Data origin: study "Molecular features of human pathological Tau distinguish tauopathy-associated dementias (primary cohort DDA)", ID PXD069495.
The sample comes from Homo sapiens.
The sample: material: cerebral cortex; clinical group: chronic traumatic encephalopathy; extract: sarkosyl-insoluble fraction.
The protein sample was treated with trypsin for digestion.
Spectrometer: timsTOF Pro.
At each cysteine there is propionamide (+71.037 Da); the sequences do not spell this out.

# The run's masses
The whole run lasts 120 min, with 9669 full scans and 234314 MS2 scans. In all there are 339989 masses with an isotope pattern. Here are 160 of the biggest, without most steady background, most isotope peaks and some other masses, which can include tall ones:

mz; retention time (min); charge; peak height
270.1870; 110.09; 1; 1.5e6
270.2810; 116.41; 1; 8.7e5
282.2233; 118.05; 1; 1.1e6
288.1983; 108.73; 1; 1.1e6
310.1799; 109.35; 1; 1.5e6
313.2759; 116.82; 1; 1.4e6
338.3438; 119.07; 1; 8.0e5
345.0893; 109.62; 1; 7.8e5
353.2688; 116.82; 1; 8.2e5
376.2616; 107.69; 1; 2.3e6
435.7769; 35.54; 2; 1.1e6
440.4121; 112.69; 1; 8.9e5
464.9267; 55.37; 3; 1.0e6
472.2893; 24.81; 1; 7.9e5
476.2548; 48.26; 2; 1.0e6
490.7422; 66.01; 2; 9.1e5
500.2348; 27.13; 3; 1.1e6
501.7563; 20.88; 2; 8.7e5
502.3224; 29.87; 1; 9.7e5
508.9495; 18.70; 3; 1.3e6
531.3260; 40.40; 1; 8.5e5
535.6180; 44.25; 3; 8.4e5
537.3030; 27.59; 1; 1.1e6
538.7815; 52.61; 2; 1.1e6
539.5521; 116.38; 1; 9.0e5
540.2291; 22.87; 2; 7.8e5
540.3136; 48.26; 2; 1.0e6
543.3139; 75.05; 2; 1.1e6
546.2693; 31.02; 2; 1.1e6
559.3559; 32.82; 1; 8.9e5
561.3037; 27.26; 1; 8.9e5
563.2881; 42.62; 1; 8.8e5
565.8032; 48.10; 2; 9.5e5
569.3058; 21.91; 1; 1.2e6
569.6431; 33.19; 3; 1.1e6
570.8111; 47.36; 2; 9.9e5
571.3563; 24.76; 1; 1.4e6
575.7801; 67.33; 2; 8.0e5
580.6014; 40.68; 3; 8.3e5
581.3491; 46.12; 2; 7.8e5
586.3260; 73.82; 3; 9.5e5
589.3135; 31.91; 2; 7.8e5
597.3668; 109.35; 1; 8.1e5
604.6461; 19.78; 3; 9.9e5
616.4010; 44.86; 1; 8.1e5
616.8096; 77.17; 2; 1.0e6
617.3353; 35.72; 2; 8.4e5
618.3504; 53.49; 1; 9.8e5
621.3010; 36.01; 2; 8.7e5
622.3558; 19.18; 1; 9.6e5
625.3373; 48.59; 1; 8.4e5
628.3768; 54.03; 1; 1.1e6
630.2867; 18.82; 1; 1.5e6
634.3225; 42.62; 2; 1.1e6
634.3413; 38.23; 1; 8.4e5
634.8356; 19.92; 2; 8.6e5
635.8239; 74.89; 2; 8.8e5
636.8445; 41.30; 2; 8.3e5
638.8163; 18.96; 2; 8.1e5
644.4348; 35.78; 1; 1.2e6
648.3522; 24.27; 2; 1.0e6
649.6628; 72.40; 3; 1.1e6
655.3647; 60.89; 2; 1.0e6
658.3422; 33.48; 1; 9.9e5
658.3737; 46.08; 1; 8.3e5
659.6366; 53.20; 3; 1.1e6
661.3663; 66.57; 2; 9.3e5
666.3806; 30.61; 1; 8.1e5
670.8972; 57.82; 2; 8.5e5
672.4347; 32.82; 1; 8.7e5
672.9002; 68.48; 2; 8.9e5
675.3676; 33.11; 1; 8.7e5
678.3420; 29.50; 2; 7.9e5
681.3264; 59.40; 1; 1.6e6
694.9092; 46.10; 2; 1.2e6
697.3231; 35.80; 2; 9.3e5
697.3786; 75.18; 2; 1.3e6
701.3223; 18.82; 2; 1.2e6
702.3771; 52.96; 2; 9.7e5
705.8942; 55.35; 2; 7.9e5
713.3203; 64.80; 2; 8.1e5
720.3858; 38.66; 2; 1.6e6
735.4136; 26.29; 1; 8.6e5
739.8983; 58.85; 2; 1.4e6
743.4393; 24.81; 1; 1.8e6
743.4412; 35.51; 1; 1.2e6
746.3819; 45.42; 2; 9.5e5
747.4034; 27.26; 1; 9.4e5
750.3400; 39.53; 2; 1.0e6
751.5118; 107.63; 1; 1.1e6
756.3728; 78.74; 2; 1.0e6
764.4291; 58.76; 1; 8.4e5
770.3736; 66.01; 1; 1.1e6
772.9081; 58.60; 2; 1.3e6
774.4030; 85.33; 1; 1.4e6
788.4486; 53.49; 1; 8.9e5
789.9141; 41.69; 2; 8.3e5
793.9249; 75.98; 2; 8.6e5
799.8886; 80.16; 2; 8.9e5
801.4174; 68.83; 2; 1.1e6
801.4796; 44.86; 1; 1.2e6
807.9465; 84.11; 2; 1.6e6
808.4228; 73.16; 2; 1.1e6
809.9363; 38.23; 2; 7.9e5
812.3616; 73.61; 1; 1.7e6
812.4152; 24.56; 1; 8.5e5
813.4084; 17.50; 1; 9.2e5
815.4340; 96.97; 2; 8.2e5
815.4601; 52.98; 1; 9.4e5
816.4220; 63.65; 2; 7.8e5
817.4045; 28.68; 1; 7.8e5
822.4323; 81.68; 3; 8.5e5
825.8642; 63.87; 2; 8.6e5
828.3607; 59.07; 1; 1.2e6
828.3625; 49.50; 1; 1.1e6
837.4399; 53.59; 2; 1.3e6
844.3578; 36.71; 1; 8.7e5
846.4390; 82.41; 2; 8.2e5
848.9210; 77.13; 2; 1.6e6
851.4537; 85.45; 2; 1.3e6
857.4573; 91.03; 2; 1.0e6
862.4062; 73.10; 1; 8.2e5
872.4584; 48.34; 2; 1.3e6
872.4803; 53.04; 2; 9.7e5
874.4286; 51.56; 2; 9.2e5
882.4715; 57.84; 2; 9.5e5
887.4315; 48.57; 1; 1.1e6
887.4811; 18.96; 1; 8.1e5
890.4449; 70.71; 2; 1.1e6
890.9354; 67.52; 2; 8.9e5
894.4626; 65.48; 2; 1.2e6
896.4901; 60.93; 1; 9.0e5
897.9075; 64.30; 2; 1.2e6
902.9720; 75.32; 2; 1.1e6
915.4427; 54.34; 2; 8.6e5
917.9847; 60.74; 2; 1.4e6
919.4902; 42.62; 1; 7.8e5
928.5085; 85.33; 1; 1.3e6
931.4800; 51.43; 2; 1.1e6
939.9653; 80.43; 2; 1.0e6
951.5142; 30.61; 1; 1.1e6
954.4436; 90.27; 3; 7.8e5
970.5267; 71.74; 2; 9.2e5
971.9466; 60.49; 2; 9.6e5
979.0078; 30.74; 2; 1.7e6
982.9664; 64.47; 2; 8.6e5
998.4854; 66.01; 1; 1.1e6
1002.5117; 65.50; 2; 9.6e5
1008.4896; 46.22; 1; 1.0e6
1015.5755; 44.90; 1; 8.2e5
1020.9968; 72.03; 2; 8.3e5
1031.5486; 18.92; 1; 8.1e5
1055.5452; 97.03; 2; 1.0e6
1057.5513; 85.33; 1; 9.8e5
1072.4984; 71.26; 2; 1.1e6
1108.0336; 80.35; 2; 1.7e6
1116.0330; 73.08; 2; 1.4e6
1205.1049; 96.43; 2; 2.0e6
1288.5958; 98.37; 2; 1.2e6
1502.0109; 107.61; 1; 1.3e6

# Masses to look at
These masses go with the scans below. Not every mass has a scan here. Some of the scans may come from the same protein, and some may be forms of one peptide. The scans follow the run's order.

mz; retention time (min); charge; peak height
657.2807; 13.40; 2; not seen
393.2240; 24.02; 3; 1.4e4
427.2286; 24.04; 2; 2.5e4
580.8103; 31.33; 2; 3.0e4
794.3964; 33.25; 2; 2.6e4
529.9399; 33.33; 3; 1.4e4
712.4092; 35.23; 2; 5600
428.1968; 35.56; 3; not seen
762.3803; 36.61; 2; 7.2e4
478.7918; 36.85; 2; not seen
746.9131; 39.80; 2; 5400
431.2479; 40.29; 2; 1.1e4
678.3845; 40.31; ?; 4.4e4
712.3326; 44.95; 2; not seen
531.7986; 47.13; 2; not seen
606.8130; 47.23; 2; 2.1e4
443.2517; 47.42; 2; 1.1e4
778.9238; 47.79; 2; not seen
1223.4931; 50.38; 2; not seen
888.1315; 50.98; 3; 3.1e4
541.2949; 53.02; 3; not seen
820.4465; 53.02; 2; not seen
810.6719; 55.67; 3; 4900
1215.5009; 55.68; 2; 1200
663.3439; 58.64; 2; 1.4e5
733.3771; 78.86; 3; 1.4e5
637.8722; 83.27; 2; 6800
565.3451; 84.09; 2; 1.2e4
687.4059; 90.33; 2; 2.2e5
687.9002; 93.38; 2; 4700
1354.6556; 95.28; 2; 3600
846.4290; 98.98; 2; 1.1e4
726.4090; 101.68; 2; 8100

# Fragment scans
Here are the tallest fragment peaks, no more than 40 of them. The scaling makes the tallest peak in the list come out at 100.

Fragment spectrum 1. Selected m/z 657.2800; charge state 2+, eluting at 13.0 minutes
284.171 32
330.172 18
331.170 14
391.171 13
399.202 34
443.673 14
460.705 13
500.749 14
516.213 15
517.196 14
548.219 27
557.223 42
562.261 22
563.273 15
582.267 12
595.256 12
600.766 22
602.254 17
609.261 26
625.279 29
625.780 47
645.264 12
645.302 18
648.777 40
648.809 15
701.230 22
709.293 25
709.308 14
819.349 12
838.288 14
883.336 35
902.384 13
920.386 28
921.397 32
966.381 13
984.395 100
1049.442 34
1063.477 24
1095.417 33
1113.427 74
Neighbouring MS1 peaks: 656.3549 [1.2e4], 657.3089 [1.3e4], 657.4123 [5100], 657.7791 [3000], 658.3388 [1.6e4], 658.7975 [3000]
Peak annotations: 284.171 [y2 +HK], 399.202 [y3 +D], 562.261 [y4 +Y], 709.293 [y5 +M(ox)], 883.336 [y6 +C], 984.395 [y7 +T], 1113.427 [y8 +E], 557.223 [y8(2+)], 330.172 [b3 +SLE], 645.302 [y5-CH4SO], 819.349 [y6-CH4SO], 920.386 [y7-CH4SO], 966.381 [y7-H2O], 1049.442 [y8-CH4SO], 1095.417 [y8-H2O], 548.219 [y8-H2O(2+)], 625.279 [parent-CH4SO(2+)], 648.777 [parent-NH3(2+)]
Candidates, best first:
1. SLETCM(ox)YDHK	0.99
Source protein: Cytoplasmic dynein 1 heavy chain 1 (DYNC1H1, Q14204)

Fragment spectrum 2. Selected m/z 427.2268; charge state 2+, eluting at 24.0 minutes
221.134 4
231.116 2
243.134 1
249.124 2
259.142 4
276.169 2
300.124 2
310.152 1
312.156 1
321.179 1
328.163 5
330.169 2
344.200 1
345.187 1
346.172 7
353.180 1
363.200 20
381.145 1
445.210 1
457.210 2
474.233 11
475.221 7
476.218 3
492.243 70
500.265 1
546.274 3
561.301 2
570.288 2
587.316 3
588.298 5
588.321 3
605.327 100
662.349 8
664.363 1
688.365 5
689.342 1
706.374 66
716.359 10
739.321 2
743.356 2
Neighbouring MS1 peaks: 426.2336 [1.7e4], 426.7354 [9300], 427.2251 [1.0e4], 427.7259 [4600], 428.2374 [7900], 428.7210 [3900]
Peak annotations: 276.169 [y2 +TR], 363.200 [y3 +S], 492.243 [y4 +E], 605.327 [y5 +I], 706.374 [y6 +T], 249.124 [b2 +FT], 259.142 [y2-NH3], 345.187 [y3-H2O], 346.172 [y3-NH3], 474.233 [y4-H2O], 475.221 [y4-NH3], 587.316 [y5-H2O], 588.298 [y5-NH3], 688.365 [y6-H2O], 689.342 [y6-NH3], 231.116 [b2-H2O], 344.200 [b3-H2O], 243.134 [internal IE], 312.156 [internal IES-H2O], 330.169 [internal IES]
Candidates, best first:
1. FTIESTR	0.99
Source protein: Cytoplasmic dynein 1 heavy chain 1 (DYNC1H1, Q14204)

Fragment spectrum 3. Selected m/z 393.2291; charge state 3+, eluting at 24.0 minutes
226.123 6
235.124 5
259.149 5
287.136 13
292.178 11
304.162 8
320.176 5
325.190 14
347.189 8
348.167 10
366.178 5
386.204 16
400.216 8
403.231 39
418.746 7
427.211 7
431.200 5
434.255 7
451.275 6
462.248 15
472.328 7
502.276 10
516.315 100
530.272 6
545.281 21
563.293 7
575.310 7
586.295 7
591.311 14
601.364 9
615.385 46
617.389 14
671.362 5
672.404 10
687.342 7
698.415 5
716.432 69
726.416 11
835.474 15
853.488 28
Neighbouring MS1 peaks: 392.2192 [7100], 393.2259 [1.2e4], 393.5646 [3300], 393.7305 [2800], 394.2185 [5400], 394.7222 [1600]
Peak annotations: 304.162 [y2 +ER], 403.231 [y3 +V], 516.315 [y4 +L], 615.385 [y5 +V], 716.432 [y6 +T], 853.488 [y7 +H], 226.123 [b2 +PQ], 325.190 [b3 +V], 462.248 [b4 +H], 563.293 [b5 +T], 287.136 [y2-NH3], 386.204 [y3-NH3], 698.415 [y6-H2O], 835.474 [y7-H2O], 545.281 [b5-H2O], 434.255 [a4]
Candidates, best first:
1. PQVHTVLVER	0.99
Source protein: Cytoplasmic dynein 1 heavy chain 1 (DYNC1H1, Q14204)

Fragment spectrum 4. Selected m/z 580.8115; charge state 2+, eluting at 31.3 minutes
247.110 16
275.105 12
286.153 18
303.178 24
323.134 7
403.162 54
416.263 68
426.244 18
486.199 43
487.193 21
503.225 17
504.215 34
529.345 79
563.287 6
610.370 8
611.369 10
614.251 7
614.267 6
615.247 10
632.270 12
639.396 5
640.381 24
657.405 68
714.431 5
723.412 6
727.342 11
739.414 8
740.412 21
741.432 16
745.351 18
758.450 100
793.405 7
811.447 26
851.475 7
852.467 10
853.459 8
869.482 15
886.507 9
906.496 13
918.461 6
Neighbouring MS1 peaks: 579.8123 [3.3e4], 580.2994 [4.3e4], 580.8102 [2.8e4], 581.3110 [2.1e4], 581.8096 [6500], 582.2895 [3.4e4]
Peak annotations: 303.178 [y2 +QR], 416.263 [y3 +I], 529.345 [y4 +L], 657.405 [y5 +Q], 758.450 [y6 +T], 886.507 [y7 +Q], 275.105 [b2 +(pyro)-EY], 403.162 [b3 +Q], 504.215 [b4 +T], 632.270 [b5 +Q], 745.351 [b6 +L], 286.153 [y2-NH3], 640.381 [y5-NH3], 741.432 [y6-NH3], 869.482 [y7-NH3], 486.199 [b4-H2O], 614.251 [b5-H2O], 615.247 [b5-NH3], 727.342 [b6-H2O], 247.110 [a2]
Candidates, best first:
1. (pyro)-EYQTQLIQR	0.75
Source protein: Cytoplasmic dynein 1 heavy chain 1 (DYNC1H1, Q14204), if the peptide is right

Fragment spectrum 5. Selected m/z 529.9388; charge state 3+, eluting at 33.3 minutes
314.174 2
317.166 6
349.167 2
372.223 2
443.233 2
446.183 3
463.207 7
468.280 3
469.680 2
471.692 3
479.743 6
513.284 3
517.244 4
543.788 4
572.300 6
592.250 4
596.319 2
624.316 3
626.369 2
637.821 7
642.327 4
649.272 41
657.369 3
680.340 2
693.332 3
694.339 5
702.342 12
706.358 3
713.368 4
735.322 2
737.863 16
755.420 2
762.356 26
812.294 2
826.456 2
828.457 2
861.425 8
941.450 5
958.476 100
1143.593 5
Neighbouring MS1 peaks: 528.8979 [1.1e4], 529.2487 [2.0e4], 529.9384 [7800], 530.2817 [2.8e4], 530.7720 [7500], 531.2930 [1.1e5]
Peak annotations: 349.167 [y2 +CR], 463.207 [y3 +N], 592.250 [y4 +E], 649.272 [y5 +G], 762.356 [y6 +L], 861.425 [y7 +V], 958.476 [y8 +P], 479.743 [y8(2+)], 543.788 [y9(2+) +K], 1143.593 [y10 +G], 572.300 [y10(2+)], 637.821 [y11(2+) +M], 702.342 [y12(2+) +E], 737.863 [y13(2+) +A], 314.174 [b3 +IAE], 826.456 [b8], 446.183 [y3-NH3], 941.450 [y8-NH3], 693.332 [y12-H2O(2+)], 317.166 [internal MGK]
Candidates, best first:
1. IAEMGKPVLGENCR	0.99
Source protein: Sodium/calcium exchanger 2 (SLC8A2, Q9UPR5)

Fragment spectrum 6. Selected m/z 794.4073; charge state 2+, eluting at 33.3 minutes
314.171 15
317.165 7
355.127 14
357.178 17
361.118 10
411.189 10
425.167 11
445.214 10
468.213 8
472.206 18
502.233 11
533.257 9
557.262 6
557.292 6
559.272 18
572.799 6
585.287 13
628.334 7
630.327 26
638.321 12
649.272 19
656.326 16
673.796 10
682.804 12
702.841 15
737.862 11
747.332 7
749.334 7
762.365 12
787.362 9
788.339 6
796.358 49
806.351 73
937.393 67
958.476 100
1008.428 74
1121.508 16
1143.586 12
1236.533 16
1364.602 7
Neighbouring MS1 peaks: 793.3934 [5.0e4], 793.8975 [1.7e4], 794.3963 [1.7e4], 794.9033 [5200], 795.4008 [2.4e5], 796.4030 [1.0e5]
Same neutral mass as scan 5, in a different charge state and at about the same time. Shared peaks include that scan's b3, y5, y8, y10 and y13(2+).
Peak annotations: 649.272 [y5], 958.476 [y8 +PVL], 1143.586 [y10 +GK], 737.862 [y13(2+) +AEM], 314.171 [b3 +IAE], 445.214 [b4 +M], 502.233 [b5 +G], 630.327 [b6 +K], 317.165 [internal MGK]
Candidates, best first:
1. IAEMGKPVLGENCR	0.99
Source protein: Sodium/calcium exchanger 2 (SLC8A2, Q9UPR5)

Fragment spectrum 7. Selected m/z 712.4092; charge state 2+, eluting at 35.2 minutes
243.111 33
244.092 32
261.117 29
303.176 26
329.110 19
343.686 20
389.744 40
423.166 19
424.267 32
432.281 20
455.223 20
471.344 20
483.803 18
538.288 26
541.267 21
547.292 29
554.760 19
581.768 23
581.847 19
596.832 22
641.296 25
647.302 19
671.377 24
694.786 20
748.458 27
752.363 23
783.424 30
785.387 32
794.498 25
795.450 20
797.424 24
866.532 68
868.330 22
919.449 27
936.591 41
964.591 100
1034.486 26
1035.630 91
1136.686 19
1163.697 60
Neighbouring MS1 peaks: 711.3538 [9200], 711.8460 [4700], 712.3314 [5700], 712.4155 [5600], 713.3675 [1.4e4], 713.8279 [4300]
Peak annotations: 261.117 [y2 +QN], 794.498 [b7], 964.591 [b9 +AV], 1035.630 [b10 +A], 1163.697 [b11 +Q], 244.092 [y2-NH3], 424.267 [b8-H2O(2+)]
Candidates, best first:
1. VLRPQVTAVAQQN	0.75
Source protein: Cytoplasmic dynein 1 heavy chain 1 (DYNC1H1, Q14204), if the peptide is right

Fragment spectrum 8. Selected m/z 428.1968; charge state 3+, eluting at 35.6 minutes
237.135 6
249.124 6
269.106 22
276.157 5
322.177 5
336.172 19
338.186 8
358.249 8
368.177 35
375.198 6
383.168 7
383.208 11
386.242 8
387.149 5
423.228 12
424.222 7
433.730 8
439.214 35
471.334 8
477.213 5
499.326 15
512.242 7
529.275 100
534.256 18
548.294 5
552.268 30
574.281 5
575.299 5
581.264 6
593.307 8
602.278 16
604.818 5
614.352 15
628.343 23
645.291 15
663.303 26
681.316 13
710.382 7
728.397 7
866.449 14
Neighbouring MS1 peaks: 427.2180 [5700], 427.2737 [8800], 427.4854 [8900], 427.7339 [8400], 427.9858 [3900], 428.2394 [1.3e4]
Peak annotations: 276.157 [y2 +EK], 423.228 [y3 +F], 552.268 [y4 +E], 681.316 [y5 +E], 269.106 [b2 +MH], 368.177 [b3 +V], 439.214 [b4 +A], 602.278 [b5 +Y], 534.256 [y4-H2O], 663.303 [y5-H2O], 574.281 [a5]
Candidates, best first:
1. MHVAYEEFEK	0.99
Source protein: Cytoplasmic dynein 1 heavy chain 1 (DYNC1H1, Q14204)

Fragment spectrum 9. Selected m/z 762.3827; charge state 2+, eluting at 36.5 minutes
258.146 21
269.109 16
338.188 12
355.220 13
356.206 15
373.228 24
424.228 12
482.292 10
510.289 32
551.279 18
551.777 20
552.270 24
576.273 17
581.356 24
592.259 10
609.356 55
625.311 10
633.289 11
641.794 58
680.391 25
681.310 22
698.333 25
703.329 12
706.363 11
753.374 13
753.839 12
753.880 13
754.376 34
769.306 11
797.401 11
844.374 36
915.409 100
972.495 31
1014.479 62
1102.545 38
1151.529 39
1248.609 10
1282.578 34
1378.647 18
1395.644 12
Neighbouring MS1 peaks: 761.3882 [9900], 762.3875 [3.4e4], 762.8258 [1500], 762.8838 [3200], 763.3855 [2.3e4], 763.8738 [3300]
Compared with scan 8, this peptide measures about 241.18 Da heavier. Shared peaks include that scan's y4 and y5. Shifted by that mass: scan 8's b2 to 510.289 (b4 here), b3 to 609.356 (b5 here), b4 to 680.391 (b6 here).
Peak annotations: 552.270 [y4], 681.310 [y5 +E], 844.374 [y6 +Y], 915.409 [y7 +A], 1014.479 [y8 +V], 1151.529 [y9 +H], 576.273 [y9(2+)], 1282.578 [y10 +M], 641.794 [y10(2+)], 1395.644 [y11 +L], 698.333 [y11(2+)], 373.228 [b3 +KLM], 510.289 [b4 +H], 609.356 [b5 +V], 680.391 [b6 +A], 972.495 [b8 +YE], 551.279 [b9(2+) +E], 1248.609 [b10 +F], 258.146 [y2-H2O], 633.289 [y10-NH3(2+)], 1378.647 [y11-NH3], 355.220 [b3-H2O], 356.206 [b3-NH3], 482.292 [a4], 581.356 [a5], 753.374 [parent-H2O(2+)], 753.880 [parent-NH3(2+)], 269.109 [internal MH], 551.777 [b9(2+)+i]
Candidates, best first:
1. KLMHVAYEEFEK	0.99
Source protein: Cytoplasmic dynein 1 heavy chain 1 (DYNC1H1, Q14204)

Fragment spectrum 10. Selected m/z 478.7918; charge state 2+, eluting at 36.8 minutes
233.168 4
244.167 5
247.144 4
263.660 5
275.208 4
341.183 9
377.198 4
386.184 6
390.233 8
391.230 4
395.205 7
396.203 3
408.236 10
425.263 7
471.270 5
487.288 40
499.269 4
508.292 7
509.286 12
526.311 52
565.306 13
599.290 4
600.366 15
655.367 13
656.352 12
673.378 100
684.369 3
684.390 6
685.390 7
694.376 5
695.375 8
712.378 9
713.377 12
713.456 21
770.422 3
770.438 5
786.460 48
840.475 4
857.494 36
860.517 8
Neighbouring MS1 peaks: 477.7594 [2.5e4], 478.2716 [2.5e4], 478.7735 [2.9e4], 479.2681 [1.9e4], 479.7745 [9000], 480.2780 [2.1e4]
Peak annotations: 425.263 [y3 +HLR], 526.311 [y4 +T], 263.660 [y4(2+)], 673.378 [y5 +F], 786.460 [y6 +I], 857.494 [y7 +A], 408.236 [y3-NH3], 508.292 [y4-H2O], 509.286 [y4-NH3], 655.367 [y5-H2O], 656.352 [y5-NH3], 840.475 [y7-NH3], 386.184 [internal FTH], 499.269 [internal IFTH]
Candidates, best first:
1. VAIFTHLR	0.99
Source protein: Cytoplasmic dynein 1 heavy chain 1 (DYNC1H1, Q14204)

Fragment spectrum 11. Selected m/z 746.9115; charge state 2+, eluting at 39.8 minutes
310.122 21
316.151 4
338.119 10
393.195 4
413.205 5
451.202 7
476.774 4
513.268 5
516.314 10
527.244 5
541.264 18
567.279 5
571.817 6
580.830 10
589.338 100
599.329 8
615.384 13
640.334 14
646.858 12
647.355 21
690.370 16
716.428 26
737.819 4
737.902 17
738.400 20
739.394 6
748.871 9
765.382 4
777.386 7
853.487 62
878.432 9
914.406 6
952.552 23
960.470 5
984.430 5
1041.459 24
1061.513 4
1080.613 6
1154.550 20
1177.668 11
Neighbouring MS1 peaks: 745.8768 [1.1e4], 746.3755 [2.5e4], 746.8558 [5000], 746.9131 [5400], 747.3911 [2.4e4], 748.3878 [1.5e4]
Against scan 3, this peptide measures about 315.14 Da heavier. Recurring here: that scan's y4, y5, y6 and y7. Moved by the same mass: that scan's b2 to 541.264 (b5 here), b3 to 640.334 (b6 here), b4 to 777.386 (b7 here), b5 to 878.432 (b8 here).
Peak annotations: 516.314 [y4], 615.384 [y5 +V], 716.428 [y6 +T], 853.487 [y7 +H], 952.552 [y8 +V], 476.774 [y8(2+)], 1080.613 [y9 +Q], 1177.668 [y10 +P], 589.338 [y10(2+)], 646.858 [y11(2+) +D], 690.370 [y12(2+) +S], 316.151 [b3 +LSD], 413.205 [b4 +P], 541.264 [b5 +Q], 640.334 [b6 +V], 777.386 [b7 +H], 878.432 [b8 +T], 580.830 [y10-NH3(2+)], 960.470 [b9-NH3], 513.268 [a5], 737.902 [parent-H2O(2+)], 738.400 [parent-NH3(2+)]
Candidates, best first:
1. LSDPQVHTVLVER	0.99
Source protein: Cytoplasmic dynein 1 heavy chain 1 (DYNC1H1, Q14204)

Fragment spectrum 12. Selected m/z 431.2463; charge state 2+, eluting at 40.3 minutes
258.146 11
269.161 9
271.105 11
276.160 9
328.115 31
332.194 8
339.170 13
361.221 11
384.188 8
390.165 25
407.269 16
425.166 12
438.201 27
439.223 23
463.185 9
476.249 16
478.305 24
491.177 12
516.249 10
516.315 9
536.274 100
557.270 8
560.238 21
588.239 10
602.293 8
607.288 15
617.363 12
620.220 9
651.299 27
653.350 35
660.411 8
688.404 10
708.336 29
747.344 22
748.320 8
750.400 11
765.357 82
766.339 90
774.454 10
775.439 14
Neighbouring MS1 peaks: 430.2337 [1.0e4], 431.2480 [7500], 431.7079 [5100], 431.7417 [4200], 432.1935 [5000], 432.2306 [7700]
Peak annotations: 407.269 [y3 +FIK], 478.305 [y4 +A], 660.411 [y6 +S(-h2o)L], 774.454 [y7 +N], 271.105 [b3 +SNS(-h2o)], 384.188 [b4 +L], 602.293 [b6 +AF], 438.201 [b5-NH3]
Candidates, best first:
1. SNS(-h2o)LAFIK	0.25
2. S(-h2o)NSLAFIK	0.15
The site of the modification is ambiguous.
Source protein: Cytoplasmic dynein 1 heavy chain 1 (DYNC1H1, Q14204), if the peptide is right

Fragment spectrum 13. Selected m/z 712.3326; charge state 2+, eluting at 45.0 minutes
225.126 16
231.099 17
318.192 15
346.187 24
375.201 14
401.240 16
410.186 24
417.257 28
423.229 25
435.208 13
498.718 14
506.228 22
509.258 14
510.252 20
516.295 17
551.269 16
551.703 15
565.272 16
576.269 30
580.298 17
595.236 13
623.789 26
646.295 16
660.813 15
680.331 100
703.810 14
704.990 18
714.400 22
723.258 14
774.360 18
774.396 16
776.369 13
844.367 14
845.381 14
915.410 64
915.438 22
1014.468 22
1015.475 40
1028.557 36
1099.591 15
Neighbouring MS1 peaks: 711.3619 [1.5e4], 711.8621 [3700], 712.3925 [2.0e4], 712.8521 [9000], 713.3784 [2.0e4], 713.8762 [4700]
Compared with scan 9, the neutral mass is about 100.10 Da lighter. Recurring here: that scan's y6, y7, y8 and y9(2+). Moved by the same mass: that scan's b4 to 410.186 (b3 here), b5 to 509.258 (b4 here), b6 to 580.298 (b5 here).
Peak annotations: 423.229 [y3 +FEK], 844.367 [y6 +YEE], 915.410 [y7 +A], 1014.468 [y8 +V], 576.269 [y9(2+) +H], 410.186 [b3 +(fo)-LMH], 509.258 [b4 +V], 580.298 [b5 +A], 703.810 [parent-NH3(2+)]
Candidates, best first:
1. (fo)-LMHVAYEEFEK	0.85
Source protein: Cytoplasmic dynein 1 heavy chain 1 (DYNC1H1, Q14204)

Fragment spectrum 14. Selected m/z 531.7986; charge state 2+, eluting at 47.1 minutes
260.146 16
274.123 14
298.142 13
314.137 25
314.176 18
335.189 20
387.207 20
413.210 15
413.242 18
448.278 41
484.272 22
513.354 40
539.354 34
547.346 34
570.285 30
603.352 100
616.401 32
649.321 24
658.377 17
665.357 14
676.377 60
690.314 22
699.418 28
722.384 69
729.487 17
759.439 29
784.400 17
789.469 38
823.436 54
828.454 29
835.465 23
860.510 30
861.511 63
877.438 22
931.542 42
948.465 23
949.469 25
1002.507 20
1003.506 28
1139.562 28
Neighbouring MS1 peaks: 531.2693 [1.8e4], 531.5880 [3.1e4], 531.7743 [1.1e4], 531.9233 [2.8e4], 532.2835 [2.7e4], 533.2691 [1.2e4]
Peak annotations: 335.189 [y3 +TSK], 448.278 [y4 +I], 547.346 [y5 +V], 676.377 [y6 +E], 789.469 [y7 +I], 860.510 [y8 +A], 931.542 [y9 +A], 274.123 [b3 +MAA], 387.207 [b4 +I], 658.377 [y6-H2O], 413.242 [internal AIEV]
Candidates, best first:
1. MAAIEVITSK	0.99
Source protein: Sodium/calcium exchanger 2 (SLC8A2, Q9UPR5)

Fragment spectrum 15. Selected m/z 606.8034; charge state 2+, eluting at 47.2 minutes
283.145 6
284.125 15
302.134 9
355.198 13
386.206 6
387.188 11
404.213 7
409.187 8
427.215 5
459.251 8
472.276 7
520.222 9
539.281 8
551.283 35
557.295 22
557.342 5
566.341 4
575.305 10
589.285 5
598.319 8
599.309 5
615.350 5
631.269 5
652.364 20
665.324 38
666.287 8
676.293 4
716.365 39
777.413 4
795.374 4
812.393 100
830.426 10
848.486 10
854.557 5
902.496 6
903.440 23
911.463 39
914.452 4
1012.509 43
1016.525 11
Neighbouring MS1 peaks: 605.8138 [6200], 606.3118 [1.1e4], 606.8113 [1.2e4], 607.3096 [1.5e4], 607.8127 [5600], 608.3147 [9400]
Peak annotations: 404.213 [y3 +QEK], 551.283 [y4 +F], 665.324 [y5 +N], 812.393 [y6 +F], 911.463 [y7 +V], 1012.509 [y8 +T], 302.134 [b3 +AET], 386.206 [y3-H2O], 387.188 [y3-NH3], 795.374 [y6-NH3], 284.125 [b3-H2O], 409.187 [internal FNF]
Candidates, best first:
1. AETVFNFQEK	0.99
Source protein: Cytoplasmic dynein 1 heavy chain 1 (DYNC1H1, Q14204)

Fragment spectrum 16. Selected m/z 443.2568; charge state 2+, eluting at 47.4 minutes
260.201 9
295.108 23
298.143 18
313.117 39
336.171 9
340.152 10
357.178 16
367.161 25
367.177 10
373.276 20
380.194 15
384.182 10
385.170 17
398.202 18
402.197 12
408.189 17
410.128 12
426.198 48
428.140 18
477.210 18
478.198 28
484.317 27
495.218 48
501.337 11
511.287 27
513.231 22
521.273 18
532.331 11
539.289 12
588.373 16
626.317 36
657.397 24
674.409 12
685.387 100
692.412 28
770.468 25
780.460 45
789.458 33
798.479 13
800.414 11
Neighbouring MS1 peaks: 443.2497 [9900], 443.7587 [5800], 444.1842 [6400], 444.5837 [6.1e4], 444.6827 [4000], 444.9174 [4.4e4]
Peak annotations: 260.201 [y2 +LK], 373.276 [y3 +L], 501.337 [y4 +Q], 588.373 [y5 +S], 657.397 [y6 +S(-h2o)], 770.468 [y7 +L], 298.143 [b3 +DLS(-h2o)], 385.170 [b4 +S], 513.231 [b5 +Q], 626.317 [b6 +L], 484.317 [y4-NH3], 367.161 [b4-H2O], 495.218 [b5-H2O], 357.178 [a4], 398.202 [internal LS(-h2o)SQ]
Candidates, best first:
1. DLS(-h2o)SQLLK	0.75
2. D(-h2o)LSSQLLK	0.10
The site of the modification is ambiguous.
Source protein: Cytoplasmic dynein 1 heavy chain 1 (DYNC1H1, Q14204)

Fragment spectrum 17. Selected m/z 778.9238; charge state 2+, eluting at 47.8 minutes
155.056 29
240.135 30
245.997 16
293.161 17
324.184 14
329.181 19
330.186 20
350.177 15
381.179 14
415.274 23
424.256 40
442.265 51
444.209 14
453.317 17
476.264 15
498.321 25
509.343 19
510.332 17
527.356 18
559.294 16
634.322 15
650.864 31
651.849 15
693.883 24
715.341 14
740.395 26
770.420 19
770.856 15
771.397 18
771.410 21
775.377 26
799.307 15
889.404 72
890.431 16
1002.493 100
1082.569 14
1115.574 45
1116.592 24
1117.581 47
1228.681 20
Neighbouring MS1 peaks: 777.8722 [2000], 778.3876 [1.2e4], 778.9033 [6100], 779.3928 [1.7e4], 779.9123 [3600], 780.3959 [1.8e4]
Peak annotations: 775.377 [y7], 889.404 [y8 +N], 1002.493 [y9 +L], 1115.574 [y10 +L], 1228.681 [y11 +L], 693.883 [y13(2+) +SA], 329.181 [b4], 442.265 [b5 +L], 1082.569 [b11], 240.135 [b3-H2O], 424.256 [b5-H2O], 770.420 [parent-NH3(2+)]
Candidates, best first:
1. GISALLLNQGDGDRK	0.99
Source protein: Sodium/calcium exchanger 2 (SLC8A2, Q9UPR5)

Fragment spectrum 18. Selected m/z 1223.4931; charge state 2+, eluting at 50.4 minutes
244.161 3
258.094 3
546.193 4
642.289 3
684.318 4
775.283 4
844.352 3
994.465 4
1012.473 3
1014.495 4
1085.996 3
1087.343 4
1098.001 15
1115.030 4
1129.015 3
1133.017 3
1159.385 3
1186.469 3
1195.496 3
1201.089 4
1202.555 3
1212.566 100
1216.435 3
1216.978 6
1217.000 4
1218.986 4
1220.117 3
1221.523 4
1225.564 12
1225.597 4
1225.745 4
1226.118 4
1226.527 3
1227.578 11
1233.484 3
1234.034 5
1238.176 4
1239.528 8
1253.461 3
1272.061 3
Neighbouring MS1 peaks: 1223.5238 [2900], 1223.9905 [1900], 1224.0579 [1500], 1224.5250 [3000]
Peak annotations: 1186.469 [y21-NH3(2+)]
Candidates, best first:
1. GGGVHYEDACGELEFGDDETM(ox)K	0.60
Source protein: Sodium/calcium exchanger 2 (SLC8A2, Q9UPR5), if the peptide is right

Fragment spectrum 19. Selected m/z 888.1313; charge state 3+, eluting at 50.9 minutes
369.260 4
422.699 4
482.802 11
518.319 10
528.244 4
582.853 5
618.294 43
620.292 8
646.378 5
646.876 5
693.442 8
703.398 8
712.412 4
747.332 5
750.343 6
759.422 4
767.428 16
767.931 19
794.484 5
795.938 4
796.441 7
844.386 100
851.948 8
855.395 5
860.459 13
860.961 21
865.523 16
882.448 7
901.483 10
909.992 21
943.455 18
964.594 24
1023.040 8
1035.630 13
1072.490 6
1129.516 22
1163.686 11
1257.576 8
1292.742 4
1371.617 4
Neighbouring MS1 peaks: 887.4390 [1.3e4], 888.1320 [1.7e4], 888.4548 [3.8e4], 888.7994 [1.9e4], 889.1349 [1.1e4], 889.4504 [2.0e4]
Peak annotations: 618.294 [y5], 747.332 [y6 +E], 844.386 [y7 +P], 422.699 [y7(2+)], 943.455 [y8 +V], 1072.490 [y9 +E], 1129.516 [y10 +G], 1257.576 [y11 +Q], 1371.617 [y12 +N], 750.343 [y13(2+) +Q], 369.260 [b3 +VLR], 693.442 [b6 +PQV], 794.484 [b7 +T], 865.523 [b8 +A], 964.594 [b9 +V], 482.802 [b9(2+)], 1035.630 [b10 +A], 518.319 [b10(2+)], 1163.686 [b11 +Q], 646.378 [b12(2+) +Q], 703.398 [b13(2+) +N], 767.428 [b14(2+) +Q], 795.938 [b15(2+) +G], 860.459 [b16(2+) +E], 909.992 [b17(2+) +V], 1023.040 [b19(2+) +PE], 528.244 [y9-NH3(2+)], 620.292 [y11-H2O(2+)], 851.948 [b16-NH3(2+)], 901.483 [b17-NH3(2+)], 882.448 [parent-NH3(3+)], 646.876 [b12(2+)+i], 767.931 [b14(2+)+i], 796.441 [b15(2+)+i], 860.961 [b16(2+)+i]
Candidates, best first:
1. VLRPQVTAVAQQNQGEVPEPQDMK	0.99
Source protein: Cytoplasmic dynein 1 heavy chain 1 (DYNC1H1, Q14204)

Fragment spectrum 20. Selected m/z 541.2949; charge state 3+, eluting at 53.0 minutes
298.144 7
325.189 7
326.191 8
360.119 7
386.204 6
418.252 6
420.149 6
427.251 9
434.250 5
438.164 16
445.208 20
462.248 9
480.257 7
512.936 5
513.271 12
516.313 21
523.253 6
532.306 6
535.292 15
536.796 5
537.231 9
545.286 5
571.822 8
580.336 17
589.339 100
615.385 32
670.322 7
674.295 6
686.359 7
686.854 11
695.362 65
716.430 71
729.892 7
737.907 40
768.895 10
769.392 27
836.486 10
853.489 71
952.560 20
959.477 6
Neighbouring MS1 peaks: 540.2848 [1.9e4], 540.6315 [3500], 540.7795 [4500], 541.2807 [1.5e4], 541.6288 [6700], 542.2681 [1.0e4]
Peak annotations: 516.313 [y4], 615.385 [y5 +V], 716.430 [y6 +T], 853.489 [y7 +H], 427.251 [y7(2+)], 952.560 [y8 +V], 589.339 [y10(2+) +PQ], 737.907 [y13(2+) +LS(-h2o)D], 445.208 [b4], 670.322 [b6 +PQ], 769.392 [b7 +V], 386.204 [y3-NH3], 532.306 [y9-NH3(2+)], 580.336 [y10-H2O(2+)], 535.292 [parent-H2O(3+)], 325.189 [internal PQV], 462.248 [internal PQVH]
Candidates, best first:
1. FLS(-h2o)DPQVHTVLVER	0.45
2. FLSD(-h2o)PQVHTVLVER	0.40
The site of the modification is ambiguous.
Source protein: Cytoplasmic dynein 1 heavy chain 1 (DYNC1H1, Q14204)

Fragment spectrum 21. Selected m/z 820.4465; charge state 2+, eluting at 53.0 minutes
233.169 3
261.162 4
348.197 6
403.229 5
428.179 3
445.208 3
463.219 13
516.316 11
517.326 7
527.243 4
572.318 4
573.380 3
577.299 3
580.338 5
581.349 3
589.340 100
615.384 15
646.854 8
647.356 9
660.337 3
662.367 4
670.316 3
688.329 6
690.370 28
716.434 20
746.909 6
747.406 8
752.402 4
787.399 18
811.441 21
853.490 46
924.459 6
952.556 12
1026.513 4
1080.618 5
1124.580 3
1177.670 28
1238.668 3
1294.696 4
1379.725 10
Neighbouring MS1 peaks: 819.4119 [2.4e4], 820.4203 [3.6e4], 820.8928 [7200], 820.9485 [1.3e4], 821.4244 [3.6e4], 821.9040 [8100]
Relative to scan 11, this peptide measures about 147.07 Da heavier. The peaks in common include that scan's y6, y7, y8, y9, y10, y10(2+), y11(2+) and y12(2+). Shifted by that mass: that scan's b3 to 463.219 (b4 here), b5 to 688.329 (b6 here), b6 to 787.399 (b7 here), b7 to 924.459 (b8 here).
Peak annotations: 403.229 [y3 +VER], 516.316 [y4 +L], 615.384 [y5 +V], 716.434 [y6 +T], 853.490 [y7 +H], 952.556 [y8 +V], 1080.618 [y9 +Q], 1177.670 [y10 +P], 589.340 [y10(2+)], 646.854 [y11(2+) +D], 1379.725 [y12 +S], 690.370 [y12(2+)], 746.909 [y13(2+) +L], 261.162 [b2 +FL], 348.197 [b3 +S], 463.219 [b4 +D], 688.329 [b6 +PQ], 787.399 [b7 +V], 924.459 [b8 +H], 1124.580 [b10 +TV], 580.338 [y10-H2O(2+)], 445.208 [b4-H2O], 670.316 [b6-H2O], 233.169 [a2], 660.337 [a6], 811.441 [parent-H2O(2+)], 428.179 [internal SDPQ], 662.367 [internal PQVHTV], 647.356 [y11(2+)+i], 747.406 [y13(2+)+i]
Candidates, best first:
1. FLSDPQVHTVLVER	0.99
Source protein: Cytoplasmic dynein 1 heavy chain 1 (DYNC1H1, Q14204)

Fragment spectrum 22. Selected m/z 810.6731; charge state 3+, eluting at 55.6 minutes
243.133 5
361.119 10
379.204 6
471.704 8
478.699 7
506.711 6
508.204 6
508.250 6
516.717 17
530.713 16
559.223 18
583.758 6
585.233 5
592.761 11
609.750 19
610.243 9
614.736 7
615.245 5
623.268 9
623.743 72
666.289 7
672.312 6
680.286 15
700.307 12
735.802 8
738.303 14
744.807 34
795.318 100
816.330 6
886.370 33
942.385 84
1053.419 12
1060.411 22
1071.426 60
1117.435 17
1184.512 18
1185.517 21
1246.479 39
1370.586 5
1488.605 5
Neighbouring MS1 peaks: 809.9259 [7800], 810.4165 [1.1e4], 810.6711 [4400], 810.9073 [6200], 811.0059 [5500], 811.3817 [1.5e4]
Peak annotations: 379.204 [y3 +TMK], 508.250 [y4 +E], 623.268 [y5 +D], 738.303 [y6 +D], 795.318 [y7 +G], 942.385 [y8 +F], 471.704 [y8(2+)], 1071.426 [y9 +E], 1184.512 [y10 +L], 592.761 [y10(2+)], 1370.586 [y12 +GE], 700.307 [b7], 886.370 [b9 +DA], 1060.411 [b10 +C], 530.713 [b10(2+)], 1117.435 [b11 +G], 559.223 [b11(2+)], 1246.479 [b12 +E], 623.743 [b12(2+)], 680.286 [b13(2+) +L], 1488.605 [b14 +E], 744.807 [b14(2+)], 1053.419 [y9-H2O], 583.758 [y10-H2O(2+)], 614.736 [b12-H2O(2+)], 735.802 [b14-H2O(2+)], 672.312 [a7], 243.133 [internal EL], 361.119 [internal DAC], 1185.517 [y10+i]
Candidates, best first:
1. GGGVHYEDACGELEFGDDETMK	0.99
Source protein: Sodium/calcium exchanger 2 (SLC8A2, Q9UPR5)

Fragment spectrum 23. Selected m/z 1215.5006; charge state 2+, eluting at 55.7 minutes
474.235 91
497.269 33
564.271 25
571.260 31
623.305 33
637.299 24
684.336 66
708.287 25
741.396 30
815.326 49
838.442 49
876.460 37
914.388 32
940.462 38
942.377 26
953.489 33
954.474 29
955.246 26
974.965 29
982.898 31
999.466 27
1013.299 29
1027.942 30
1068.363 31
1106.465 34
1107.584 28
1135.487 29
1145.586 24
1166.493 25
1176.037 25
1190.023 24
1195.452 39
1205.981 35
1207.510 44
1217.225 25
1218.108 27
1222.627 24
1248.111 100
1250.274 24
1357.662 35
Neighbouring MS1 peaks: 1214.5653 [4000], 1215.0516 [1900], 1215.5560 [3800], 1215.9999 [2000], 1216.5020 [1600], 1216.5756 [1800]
Peak annotations: 942.377 [y8], 571.260 [b6], 815.326 [b8 +ED], 1166.493 [y10-H2O]
Candidates, best first:
1. GGGVHYEDACGELEFGDDETMK	0.60
Source protein: Sodium/calcium exchanger 2 (SLC8A2, Q9UPR5), if the peptide is right

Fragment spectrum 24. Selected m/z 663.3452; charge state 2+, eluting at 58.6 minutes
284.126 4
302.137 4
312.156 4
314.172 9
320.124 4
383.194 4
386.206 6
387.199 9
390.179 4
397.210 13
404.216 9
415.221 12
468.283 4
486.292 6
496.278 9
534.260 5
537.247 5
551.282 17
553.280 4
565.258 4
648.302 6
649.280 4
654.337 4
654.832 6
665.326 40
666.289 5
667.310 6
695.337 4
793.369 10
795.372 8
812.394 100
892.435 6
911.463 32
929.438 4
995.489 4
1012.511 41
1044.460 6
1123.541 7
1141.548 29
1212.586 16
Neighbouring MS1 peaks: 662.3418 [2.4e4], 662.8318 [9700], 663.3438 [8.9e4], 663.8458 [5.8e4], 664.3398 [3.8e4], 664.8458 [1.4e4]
Compared with scan 15, this peptide measures about 113.08 Da heavier. Shared peaks include scan 15's y3, y4, y5, y6, y7 and y8. Moved by the same mass: scan 15's b3 to 415.221 (b4 here).
Peak annotations: 404.216 [y3 +QEK], 551.282 [y4 +F], 665.326 [y5 +N], 812.394 [y6 +F], 911.463 [y7 +V], 1012.511 [y8 +T], 1141.548 [y9 +E], 1212.586 [y10 +A], 314.172 [b3 +LAE], 415.221 [b4 +T], 386.206 [y3-H2O], 534.260 [y4-NH3], 648.302 [y5-NH3], 795.372 [y6-NH3], 995.489 [y8-NH3], 1123.541 [y9-H2O], 397.210 [b4-H2O], 496.278 [b5-H2O], 654.337 [parent-H2O(2+)], 654.832 [parent-NH3(2+)], 284.126 [internal AET-H2O], 302.137 [internal AET], 390.179 [internal NFQ], 537.247 [internal FNFQ]
Candidates, best first:
1. LAETVFNFQEK	0.99
Source protein: Cytoplasmic dynein 1 heavy chain 1 (DYNC1H1, Q14204)

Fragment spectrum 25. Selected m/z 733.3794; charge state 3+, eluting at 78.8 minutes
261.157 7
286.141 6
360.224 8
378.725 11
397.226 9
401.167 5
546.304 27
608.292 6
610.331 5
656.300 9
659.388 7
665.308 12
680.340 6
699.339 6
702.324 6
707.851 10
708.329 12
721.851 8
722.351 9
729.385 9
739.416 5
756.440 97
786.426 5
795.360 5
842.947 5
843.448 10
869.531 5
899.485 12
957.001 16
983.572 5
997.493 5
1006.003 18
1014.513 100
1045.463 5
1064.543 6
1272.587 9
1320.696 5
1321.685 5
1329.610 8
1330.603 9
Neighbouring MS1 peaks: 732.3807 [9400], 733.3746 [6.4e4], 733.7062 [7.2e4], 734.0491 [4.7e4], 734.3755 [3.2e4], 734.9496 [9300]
Peak annotations: 261.157 [y2 +NK], 360.224 [y3 +V], 546.304 [y4 +W], 659.388 [y5 +I], 756.440 [y6 +P], 378.725 [y6(2+)], 869.531 [y7 +L], 983.572 [y8 +N], 1320.696 [y11 +SYS], 729.385 [y12(2+) +H], 842.947 [y14(2+) +NL], 899.485 [y15(2+) +L], 957.001 [y16(2+) +D], 1014.513 [y17(2+) +D], 286.141 [b3 +AVD], 401.167 [b4 +D], 608.292 [b11(2+)], 1329.610 [b12 +N], 665.308 [b12(2+)], 721.851 [b13(2+) +L], 739.416 [y6-NH3], 1006.003 [y17-NH3(2+)], 656.300 [b12-H2O(2+)], 397.226 [internal PIW], 722.351 [b13(2+)+i], 1330.603 [b12+i]
Candidates, best first:
1. AVDDLNLHSYSNLPIWVNK	0.99
Source protein: Cytoplasmic dynein 1 heavy chain 1 (DYNC1H1, Q14204)

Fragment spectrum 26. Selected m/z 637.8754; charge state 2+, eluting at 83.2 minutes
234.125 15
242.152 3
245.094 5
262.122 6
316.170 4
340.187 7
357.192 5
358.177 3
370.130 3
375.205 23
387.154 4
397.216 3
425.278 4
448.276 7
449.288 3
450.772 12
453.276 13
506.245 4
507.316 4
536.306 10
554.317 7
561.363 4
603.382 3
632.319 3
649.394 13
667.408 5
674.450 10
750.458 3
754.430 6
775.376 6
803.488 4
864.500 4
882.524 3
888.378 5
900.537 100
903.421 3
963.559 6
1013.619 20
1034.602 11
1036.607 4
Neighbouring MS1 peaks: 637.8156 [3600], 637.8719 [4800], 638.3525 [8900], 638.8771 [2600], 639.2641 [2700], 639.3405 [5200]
Peak annotations: 448.276 [y4], 561.363 [y5 +I], 674.450 [y6 +I], 803.488 [y7 +E], 900.537 [y8 +P], 450.772 [y8(2+)], 1013.619 [y9 +L], 507.316 [y9(2+)], 262.122 [b2 +NF], 375.205 [b3 +L], 882.524 [y8-H2O], 245.094 [b2-NH3], 357.192 [b3-H2O], 358.177 [b3-NH3], 234.125 [a2], 340.187 [internal LPE], 554.317 [internal PEIIT]
Candidates, best first:
1. NFLPEIITLSK	0.99
Source protein: Cytoplasmic dynein 1 heavy chain 1 (DYNC1H1, Q14204)

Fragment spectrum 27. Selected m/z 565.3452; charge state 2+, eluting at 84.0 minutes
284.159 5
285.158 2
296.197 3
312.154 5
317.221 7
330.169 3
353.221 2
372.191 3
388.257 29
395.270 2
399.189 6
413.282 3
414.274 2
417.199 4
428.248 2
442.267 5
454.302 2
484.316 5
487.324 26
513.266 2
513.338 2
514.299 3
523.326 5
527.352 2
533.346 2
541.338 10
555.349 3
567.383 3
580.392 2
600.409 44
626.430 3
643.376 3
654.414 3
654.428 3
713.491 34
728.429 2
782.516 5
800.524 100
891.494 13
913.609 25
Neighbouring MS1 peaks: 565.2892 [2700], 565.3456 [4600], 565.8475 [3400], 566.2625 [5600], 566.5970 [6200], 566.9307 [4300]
Peak annotations: 317.221 [y3 +GLK], 388.257 [y4 +A], 487.324 [y5 +V], 600.409 [y6 +L], 713.491 [y7 +L], 800.524 [y8 +S], 913.609 [y9 +I], 330.169 [b3 +N(deam)TI], 417.199 [b4 +S], 643.376 [b6 +LL], 782.516 [y8-H2O], 312.154 [b3-H2O], 399.189 [b4-H2O]
Candidates, best first:
1. N(deam)TISLLVAGLK	0.95
Source protein: Cytoplasmic dynein 1 heavy chain 1 (DYNC1H1, Q14204)

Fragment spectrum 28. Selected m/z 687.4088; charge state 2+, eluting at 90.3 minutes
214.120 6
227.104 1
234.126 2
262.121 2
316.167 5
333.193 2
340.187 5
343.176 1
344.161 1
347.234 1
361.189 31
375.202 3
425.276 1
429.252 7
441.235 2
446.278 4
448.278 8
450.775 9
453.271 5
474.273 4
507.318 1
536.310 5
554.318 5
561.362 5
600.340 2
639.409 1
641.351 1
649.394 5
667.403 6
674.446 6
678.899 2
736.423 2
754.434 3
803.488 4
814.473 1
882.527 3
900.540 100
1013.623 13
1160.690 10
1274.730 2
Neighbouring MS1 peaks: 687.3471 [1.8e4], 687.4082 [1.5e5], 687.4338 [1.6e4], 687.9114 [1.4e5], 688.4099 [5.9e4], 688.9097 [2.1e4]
Relative to scan 26, the neutral mass is about 99.07 Da heavier. Recurring here: that scan's y4, y5, y6, y7, y8, y8(2+), y9 and y9(2+). Shifted by that mass: that scan's b2 to 361.189 (b3 here), b3 to 474.273 (b4 here).
Peak annotations: 347.234 [y3 +LSK], 448.278 [y4 +T], 561.362 [y5 +I], 674.446 [y6 +I], 803.488 [y7 +E], 900.540 [y8 +P], 450.775 [y8(2+)], 1013.623 [y9 +L], 507.318 [y9(2+)], 1160.690 [y10 +F], 1274.730 [y11 +N], 214.120 [b2 +VN], 361.189 [b3 +F], 474.273 [b4 +L], 882.527 [y8-H2O], 343.176 [b3-H2O], 344.161 [b3-NH3], 333.193 [a3], 446.278 [a4], 678.899 [parent-NH3(2+)], 227.104 [internal PE], 234.126 [internal NF-CO], 262.121 [internal NF], 340.187 [internal LPE], 375.202 [internal NFL], 453.271 [internal LPEI], 554.318 [internal PEIIT], 667.403 [internal PEIITL]
Candidates, best first:
1. VNFLPEIITLSK	0.99
Source protein: Cytoplasmic dynein 1 heavy chain 1 (DYNC1H1, Q14204)

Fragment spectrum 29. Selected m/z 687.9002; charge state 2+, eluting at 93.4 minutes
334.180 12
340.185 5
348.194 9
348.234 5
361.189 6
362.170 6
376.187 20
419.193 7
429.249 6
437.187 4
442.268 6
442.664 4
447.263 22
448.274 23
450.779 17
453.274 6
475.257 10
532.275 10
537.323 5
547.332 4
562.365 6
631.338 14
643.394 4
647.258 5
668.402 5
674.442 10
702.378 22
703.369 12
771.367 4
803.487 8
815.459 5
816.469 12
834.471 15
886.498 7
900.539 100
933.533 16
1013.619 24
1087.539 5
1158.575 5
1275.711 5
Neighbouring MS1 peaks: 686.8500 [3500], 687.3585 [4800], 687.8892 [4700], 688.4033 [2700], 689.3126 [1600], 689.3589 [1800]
Against scan 28, the neutral mass is about 0.98 Da heavier. Shared peaks include that scan's y4, y6, y7, y8, y8(2+) and y9. Moved by the same mass: scan 28's b3 to 362.170, b4 to 475.257, y11 to 1275.711.
Peak annotations: 448.274 [y4], 674.442 [y6 +II], 803.487 [y7 +E], 900.539 [y8 +P], 450.779 [y8(2+)], 1013.619 [y9 +L], 1275.711 [y11 +N(deam)F], 362.170 [b3 +VN(deam)F], 475.257 [b4 +L], 334.180 [a3], 340.185 [internal LPE], 376.187 [internal N(deam)FL]
Candidates, best first:
1. VN(deam)FLPEIITLSK	0.98
Source protein: Cytoplasmic dynein 1 heavy chain 1 (DYNC1H1, Q14204)

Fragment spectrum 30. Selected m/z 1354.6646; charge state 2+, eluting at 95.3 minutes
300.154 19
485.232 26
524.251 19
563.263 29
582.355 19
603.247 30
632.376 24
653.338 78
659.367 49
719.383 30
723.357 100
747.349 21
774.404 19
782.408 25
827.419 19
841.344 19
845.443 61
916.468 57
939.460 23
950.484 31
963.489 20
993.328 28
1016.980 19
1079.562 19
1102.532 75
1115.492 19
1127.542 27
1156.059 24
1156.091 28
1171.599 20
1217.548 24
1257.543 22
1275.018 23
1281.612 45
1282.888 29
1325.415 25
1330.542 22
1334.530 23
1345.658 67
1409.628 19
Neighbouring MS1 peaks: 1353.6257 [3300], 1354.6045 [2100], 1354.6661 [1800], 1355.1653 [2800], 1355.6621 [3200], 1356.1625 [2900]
Peak annotations: 723.357 [y6], 950.484 [y8 +NL], 300.154 [b3 +VAE], 659.367 [b6 +VLF], 774.404 [b7 +D], 845.443 [b8 +A], 916.468 [b9 +A], 1102.532 [b11 +DA], 1217.548 [b12 +N(deam)], 1016.980 [y19-NH3(2+)], 827.419 [b8-H2O], 1345.658 [parent-H2O(2+)]
Candidates, best first:
1. VAEVLFDAADAN(deam)AIEEVNLAYENVK	0.40
Source protein: Cytoplasmic dynein 1 heavy chain 1 (DYNC1H1, Q14204), if the peptide is right

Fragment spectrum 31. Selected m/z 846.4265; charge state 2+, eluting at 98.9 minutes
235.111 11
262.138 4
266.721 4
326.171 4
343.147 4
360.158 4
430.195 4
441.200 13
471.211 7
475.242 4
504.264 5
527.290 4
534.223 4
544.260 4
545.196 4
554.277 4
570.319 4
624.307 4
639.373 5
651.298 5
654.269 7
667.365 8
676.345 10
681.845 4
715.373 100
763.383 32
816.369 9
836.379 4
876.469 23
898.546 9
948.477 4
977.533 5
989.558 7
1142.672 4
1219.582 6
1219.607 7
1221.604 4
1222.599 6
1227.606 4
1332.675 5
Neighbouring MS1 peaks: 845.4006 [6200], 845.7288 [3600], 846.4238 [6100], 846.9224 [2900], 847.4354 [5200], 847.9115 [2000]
Peak annotations: 262.138 [y2 +DK], 504.264 [y4 +EL], 676.345 [y6 +AT], 763.383 [y7 +S], 876.469 [y8 +L], 989.558 [y9 +L], 1219.607 [y11 +N(deam)D], 1332.675 [y12 +L], 715.373 [y13(2+) +P], 360.158 [b3 +DFP], 816.369 [b7], 235.111 [a2], 326.171 [internal PLN(deam)], 441.200 [internal PLN(deam)D], 554.277 [internal PLN(deam)DL], 667.365 [internal PLN(deam)DLL]
Candidates, best first:
1. DFPLN(deam)DLLSATELDK	0.98
Source protein: Cytoplasmic dynein 1 heavy chain 1 (DYNC1H1, Q14204)

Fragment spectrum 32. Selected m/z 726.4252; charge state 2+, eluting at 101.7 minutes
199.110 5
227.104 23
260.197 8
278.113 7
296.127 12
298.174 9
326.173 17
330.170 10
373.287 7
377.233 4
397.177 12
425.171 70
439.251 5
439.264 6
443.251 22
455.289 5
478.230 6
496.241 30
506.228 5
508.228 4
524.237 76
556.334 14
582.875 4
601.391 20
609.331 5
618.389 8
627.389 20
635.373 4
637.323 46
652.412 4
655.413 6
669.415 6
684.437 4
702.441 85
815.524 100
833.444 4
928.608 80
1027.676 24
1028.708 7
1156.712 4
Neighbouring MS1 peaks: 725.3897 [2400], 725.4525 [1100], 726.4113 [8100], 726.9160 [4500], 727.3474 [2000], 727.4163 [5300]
Peak annotations: 260.197 [y2 +LK], 373.287 [y3 +I], 601.391 [y5 +LD], 702.441 [y6 +T], 815.524 [y7 +L], 928.608 [y8 +L], 1027.676 [y9 +V], 1156.712 [y10 +E], 627.389 [y11(2+) +P], 296.127 [b3 +(pyro)-ESP], 425.171 [b4 +E], 524.237 [b5 +V], 637.323 [b6 +L], 684.437 [y6-H2O], 618.389 [y11-H2O(2+)], 278.113 [b3-H2O], 506.228 [b5-H2O], 833.444 [b8-H2O], 496.241 [a5], 199.110 [internal PE-CO], 227.104 [internal PE], 326.173 [internal PEV], 443.251 [internal LTLD], 455.289 [internal EVLL]
Candidates, best first:
1. (pyro)-ESPEVLLTLDILK	0.75
Source protein: Cytoplasmic dynein 1 heavy chain 1 (DYNC1H1, Q14204), if the peptide is right

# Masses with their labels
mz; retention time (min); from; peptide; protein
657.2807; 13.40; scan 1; SLETCM(ox)YDHK; DYNC1H1
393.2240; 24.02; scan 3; PQVHTVLVER; DYNC1H1
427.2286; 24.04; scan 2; FTIESTR; DYNC1H1
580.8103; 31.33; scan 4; (pyro)-EYQTQLIQR (uncertain); DYNC1H1, if the peptide is right
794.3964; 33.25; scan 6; IAEMGKPVLGENCR; SLC8A2
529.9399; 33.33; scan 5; IAEMGKPVLGENCR; SLC8A2
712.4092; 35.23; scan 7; VLRPQVTAVAQQN (uncertain); DYNC1H1, if the peptide is right
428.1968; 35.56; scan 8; MHVAYEEFEK; DYNC1H1
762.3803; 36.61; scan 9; KLMHVAYEEFEK; DYNC1H1
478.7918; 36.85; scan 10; VAIFTHLR; DYNC1H1
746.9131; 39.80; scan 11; LSDPQVHTVLVER; DYNC1H1
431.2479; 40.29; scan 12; SNS(-h2o)LAFIK (only a guess); DYNC1H1, if the peptide is right
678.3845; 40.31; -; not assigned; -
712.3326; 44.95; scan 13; (fo)-LMHVAYEEFEK; DYNC1H1
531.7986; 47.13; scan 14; MAAIEVITSK; SLC8A2
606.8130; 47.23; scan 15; AETVFNFQEK; DYNC1H1
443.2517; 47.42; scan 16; DLS(-h2o)SQLLK (site uncertain); DYNC1H1
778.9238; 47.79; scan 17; GISALLLNQGDGDRK; SLC8A2
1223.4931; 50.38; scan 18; GGGVHYEDACGELEFGDDETM(ox)K (uncertain); SLC8A2, if the peptide is right
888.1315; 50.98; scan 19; VLRPQVTAVAQQNQGEVPEPQDMK; DYNC1H1
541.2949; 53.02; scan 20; FLS(-h2o)DPQVHTVLVER (site uncertain); DYNC1H1
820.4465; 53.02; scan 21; FLSDPQVHTVLVER; DYNC1H1
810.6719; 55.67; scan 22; GGGVHYEDACGELEFGDDETMK; SLC8A2
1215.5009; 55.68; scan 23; GGGVHYEDACGELEFGDDETMK (uncertain); SLC8A2, if the peptide is right
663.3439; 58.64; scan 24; LAETVFNFQEK; DYNC1H1
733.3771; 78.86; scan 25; AVDDLNLHSYSNLPIWVNK; DYNC1H1
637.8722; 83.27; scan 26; NFLPEIITLSK; DYNC1H1
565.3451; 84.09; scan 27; N(deam)TISLLVAGLK; DYNC1H1
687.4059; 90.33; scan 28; VNFLPEIITLSK; DYNC1H1
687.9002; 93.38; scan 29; VN(deam)FLPEIITLSK; DYNC1H1
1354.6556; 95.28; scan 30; VAEVLFDAADAN(deam)AIEEVNLAYENVK (only a guess); DYNC1H1, if the peptide is right
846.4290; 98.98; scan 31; DFPLN(deam)DLLSATELDK; DYNC1H1
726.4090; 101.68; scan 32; (pyro)-ESPEVLLTLDILK (uncertain); DYNC1H1, if the peptide is right

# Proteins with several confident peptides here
- Scans 1, 2, 3, 8, 9, 10, 11, 13, 15, 16, 19, 20, 21, 24, 25, 26, 27, 28, 29 and 31: 18 peptides of Cytoplasmic dynein 1 heavy chain 1 (DYNC1H1, Q14204). These scans cover residues 68-81, 338-352, 358-365, 387-394, 400-411, 483-506, 718-724, 737-748, 799-809, 836-846, 863-872 and 884-902 of its 4646 residues. Scans 4, 7, 12, 30 and 32 may belong here too.
- Scans 5, 6, 14, 17 and 22: 4 peptides of Sodium/calcium exchanger 2 (SLC8A2, Q9UPR5). These scans cover residues 94-103, 568-589, 620-634 and 645-658 of its 921 residues. Scans 18 and 23 may belong here too.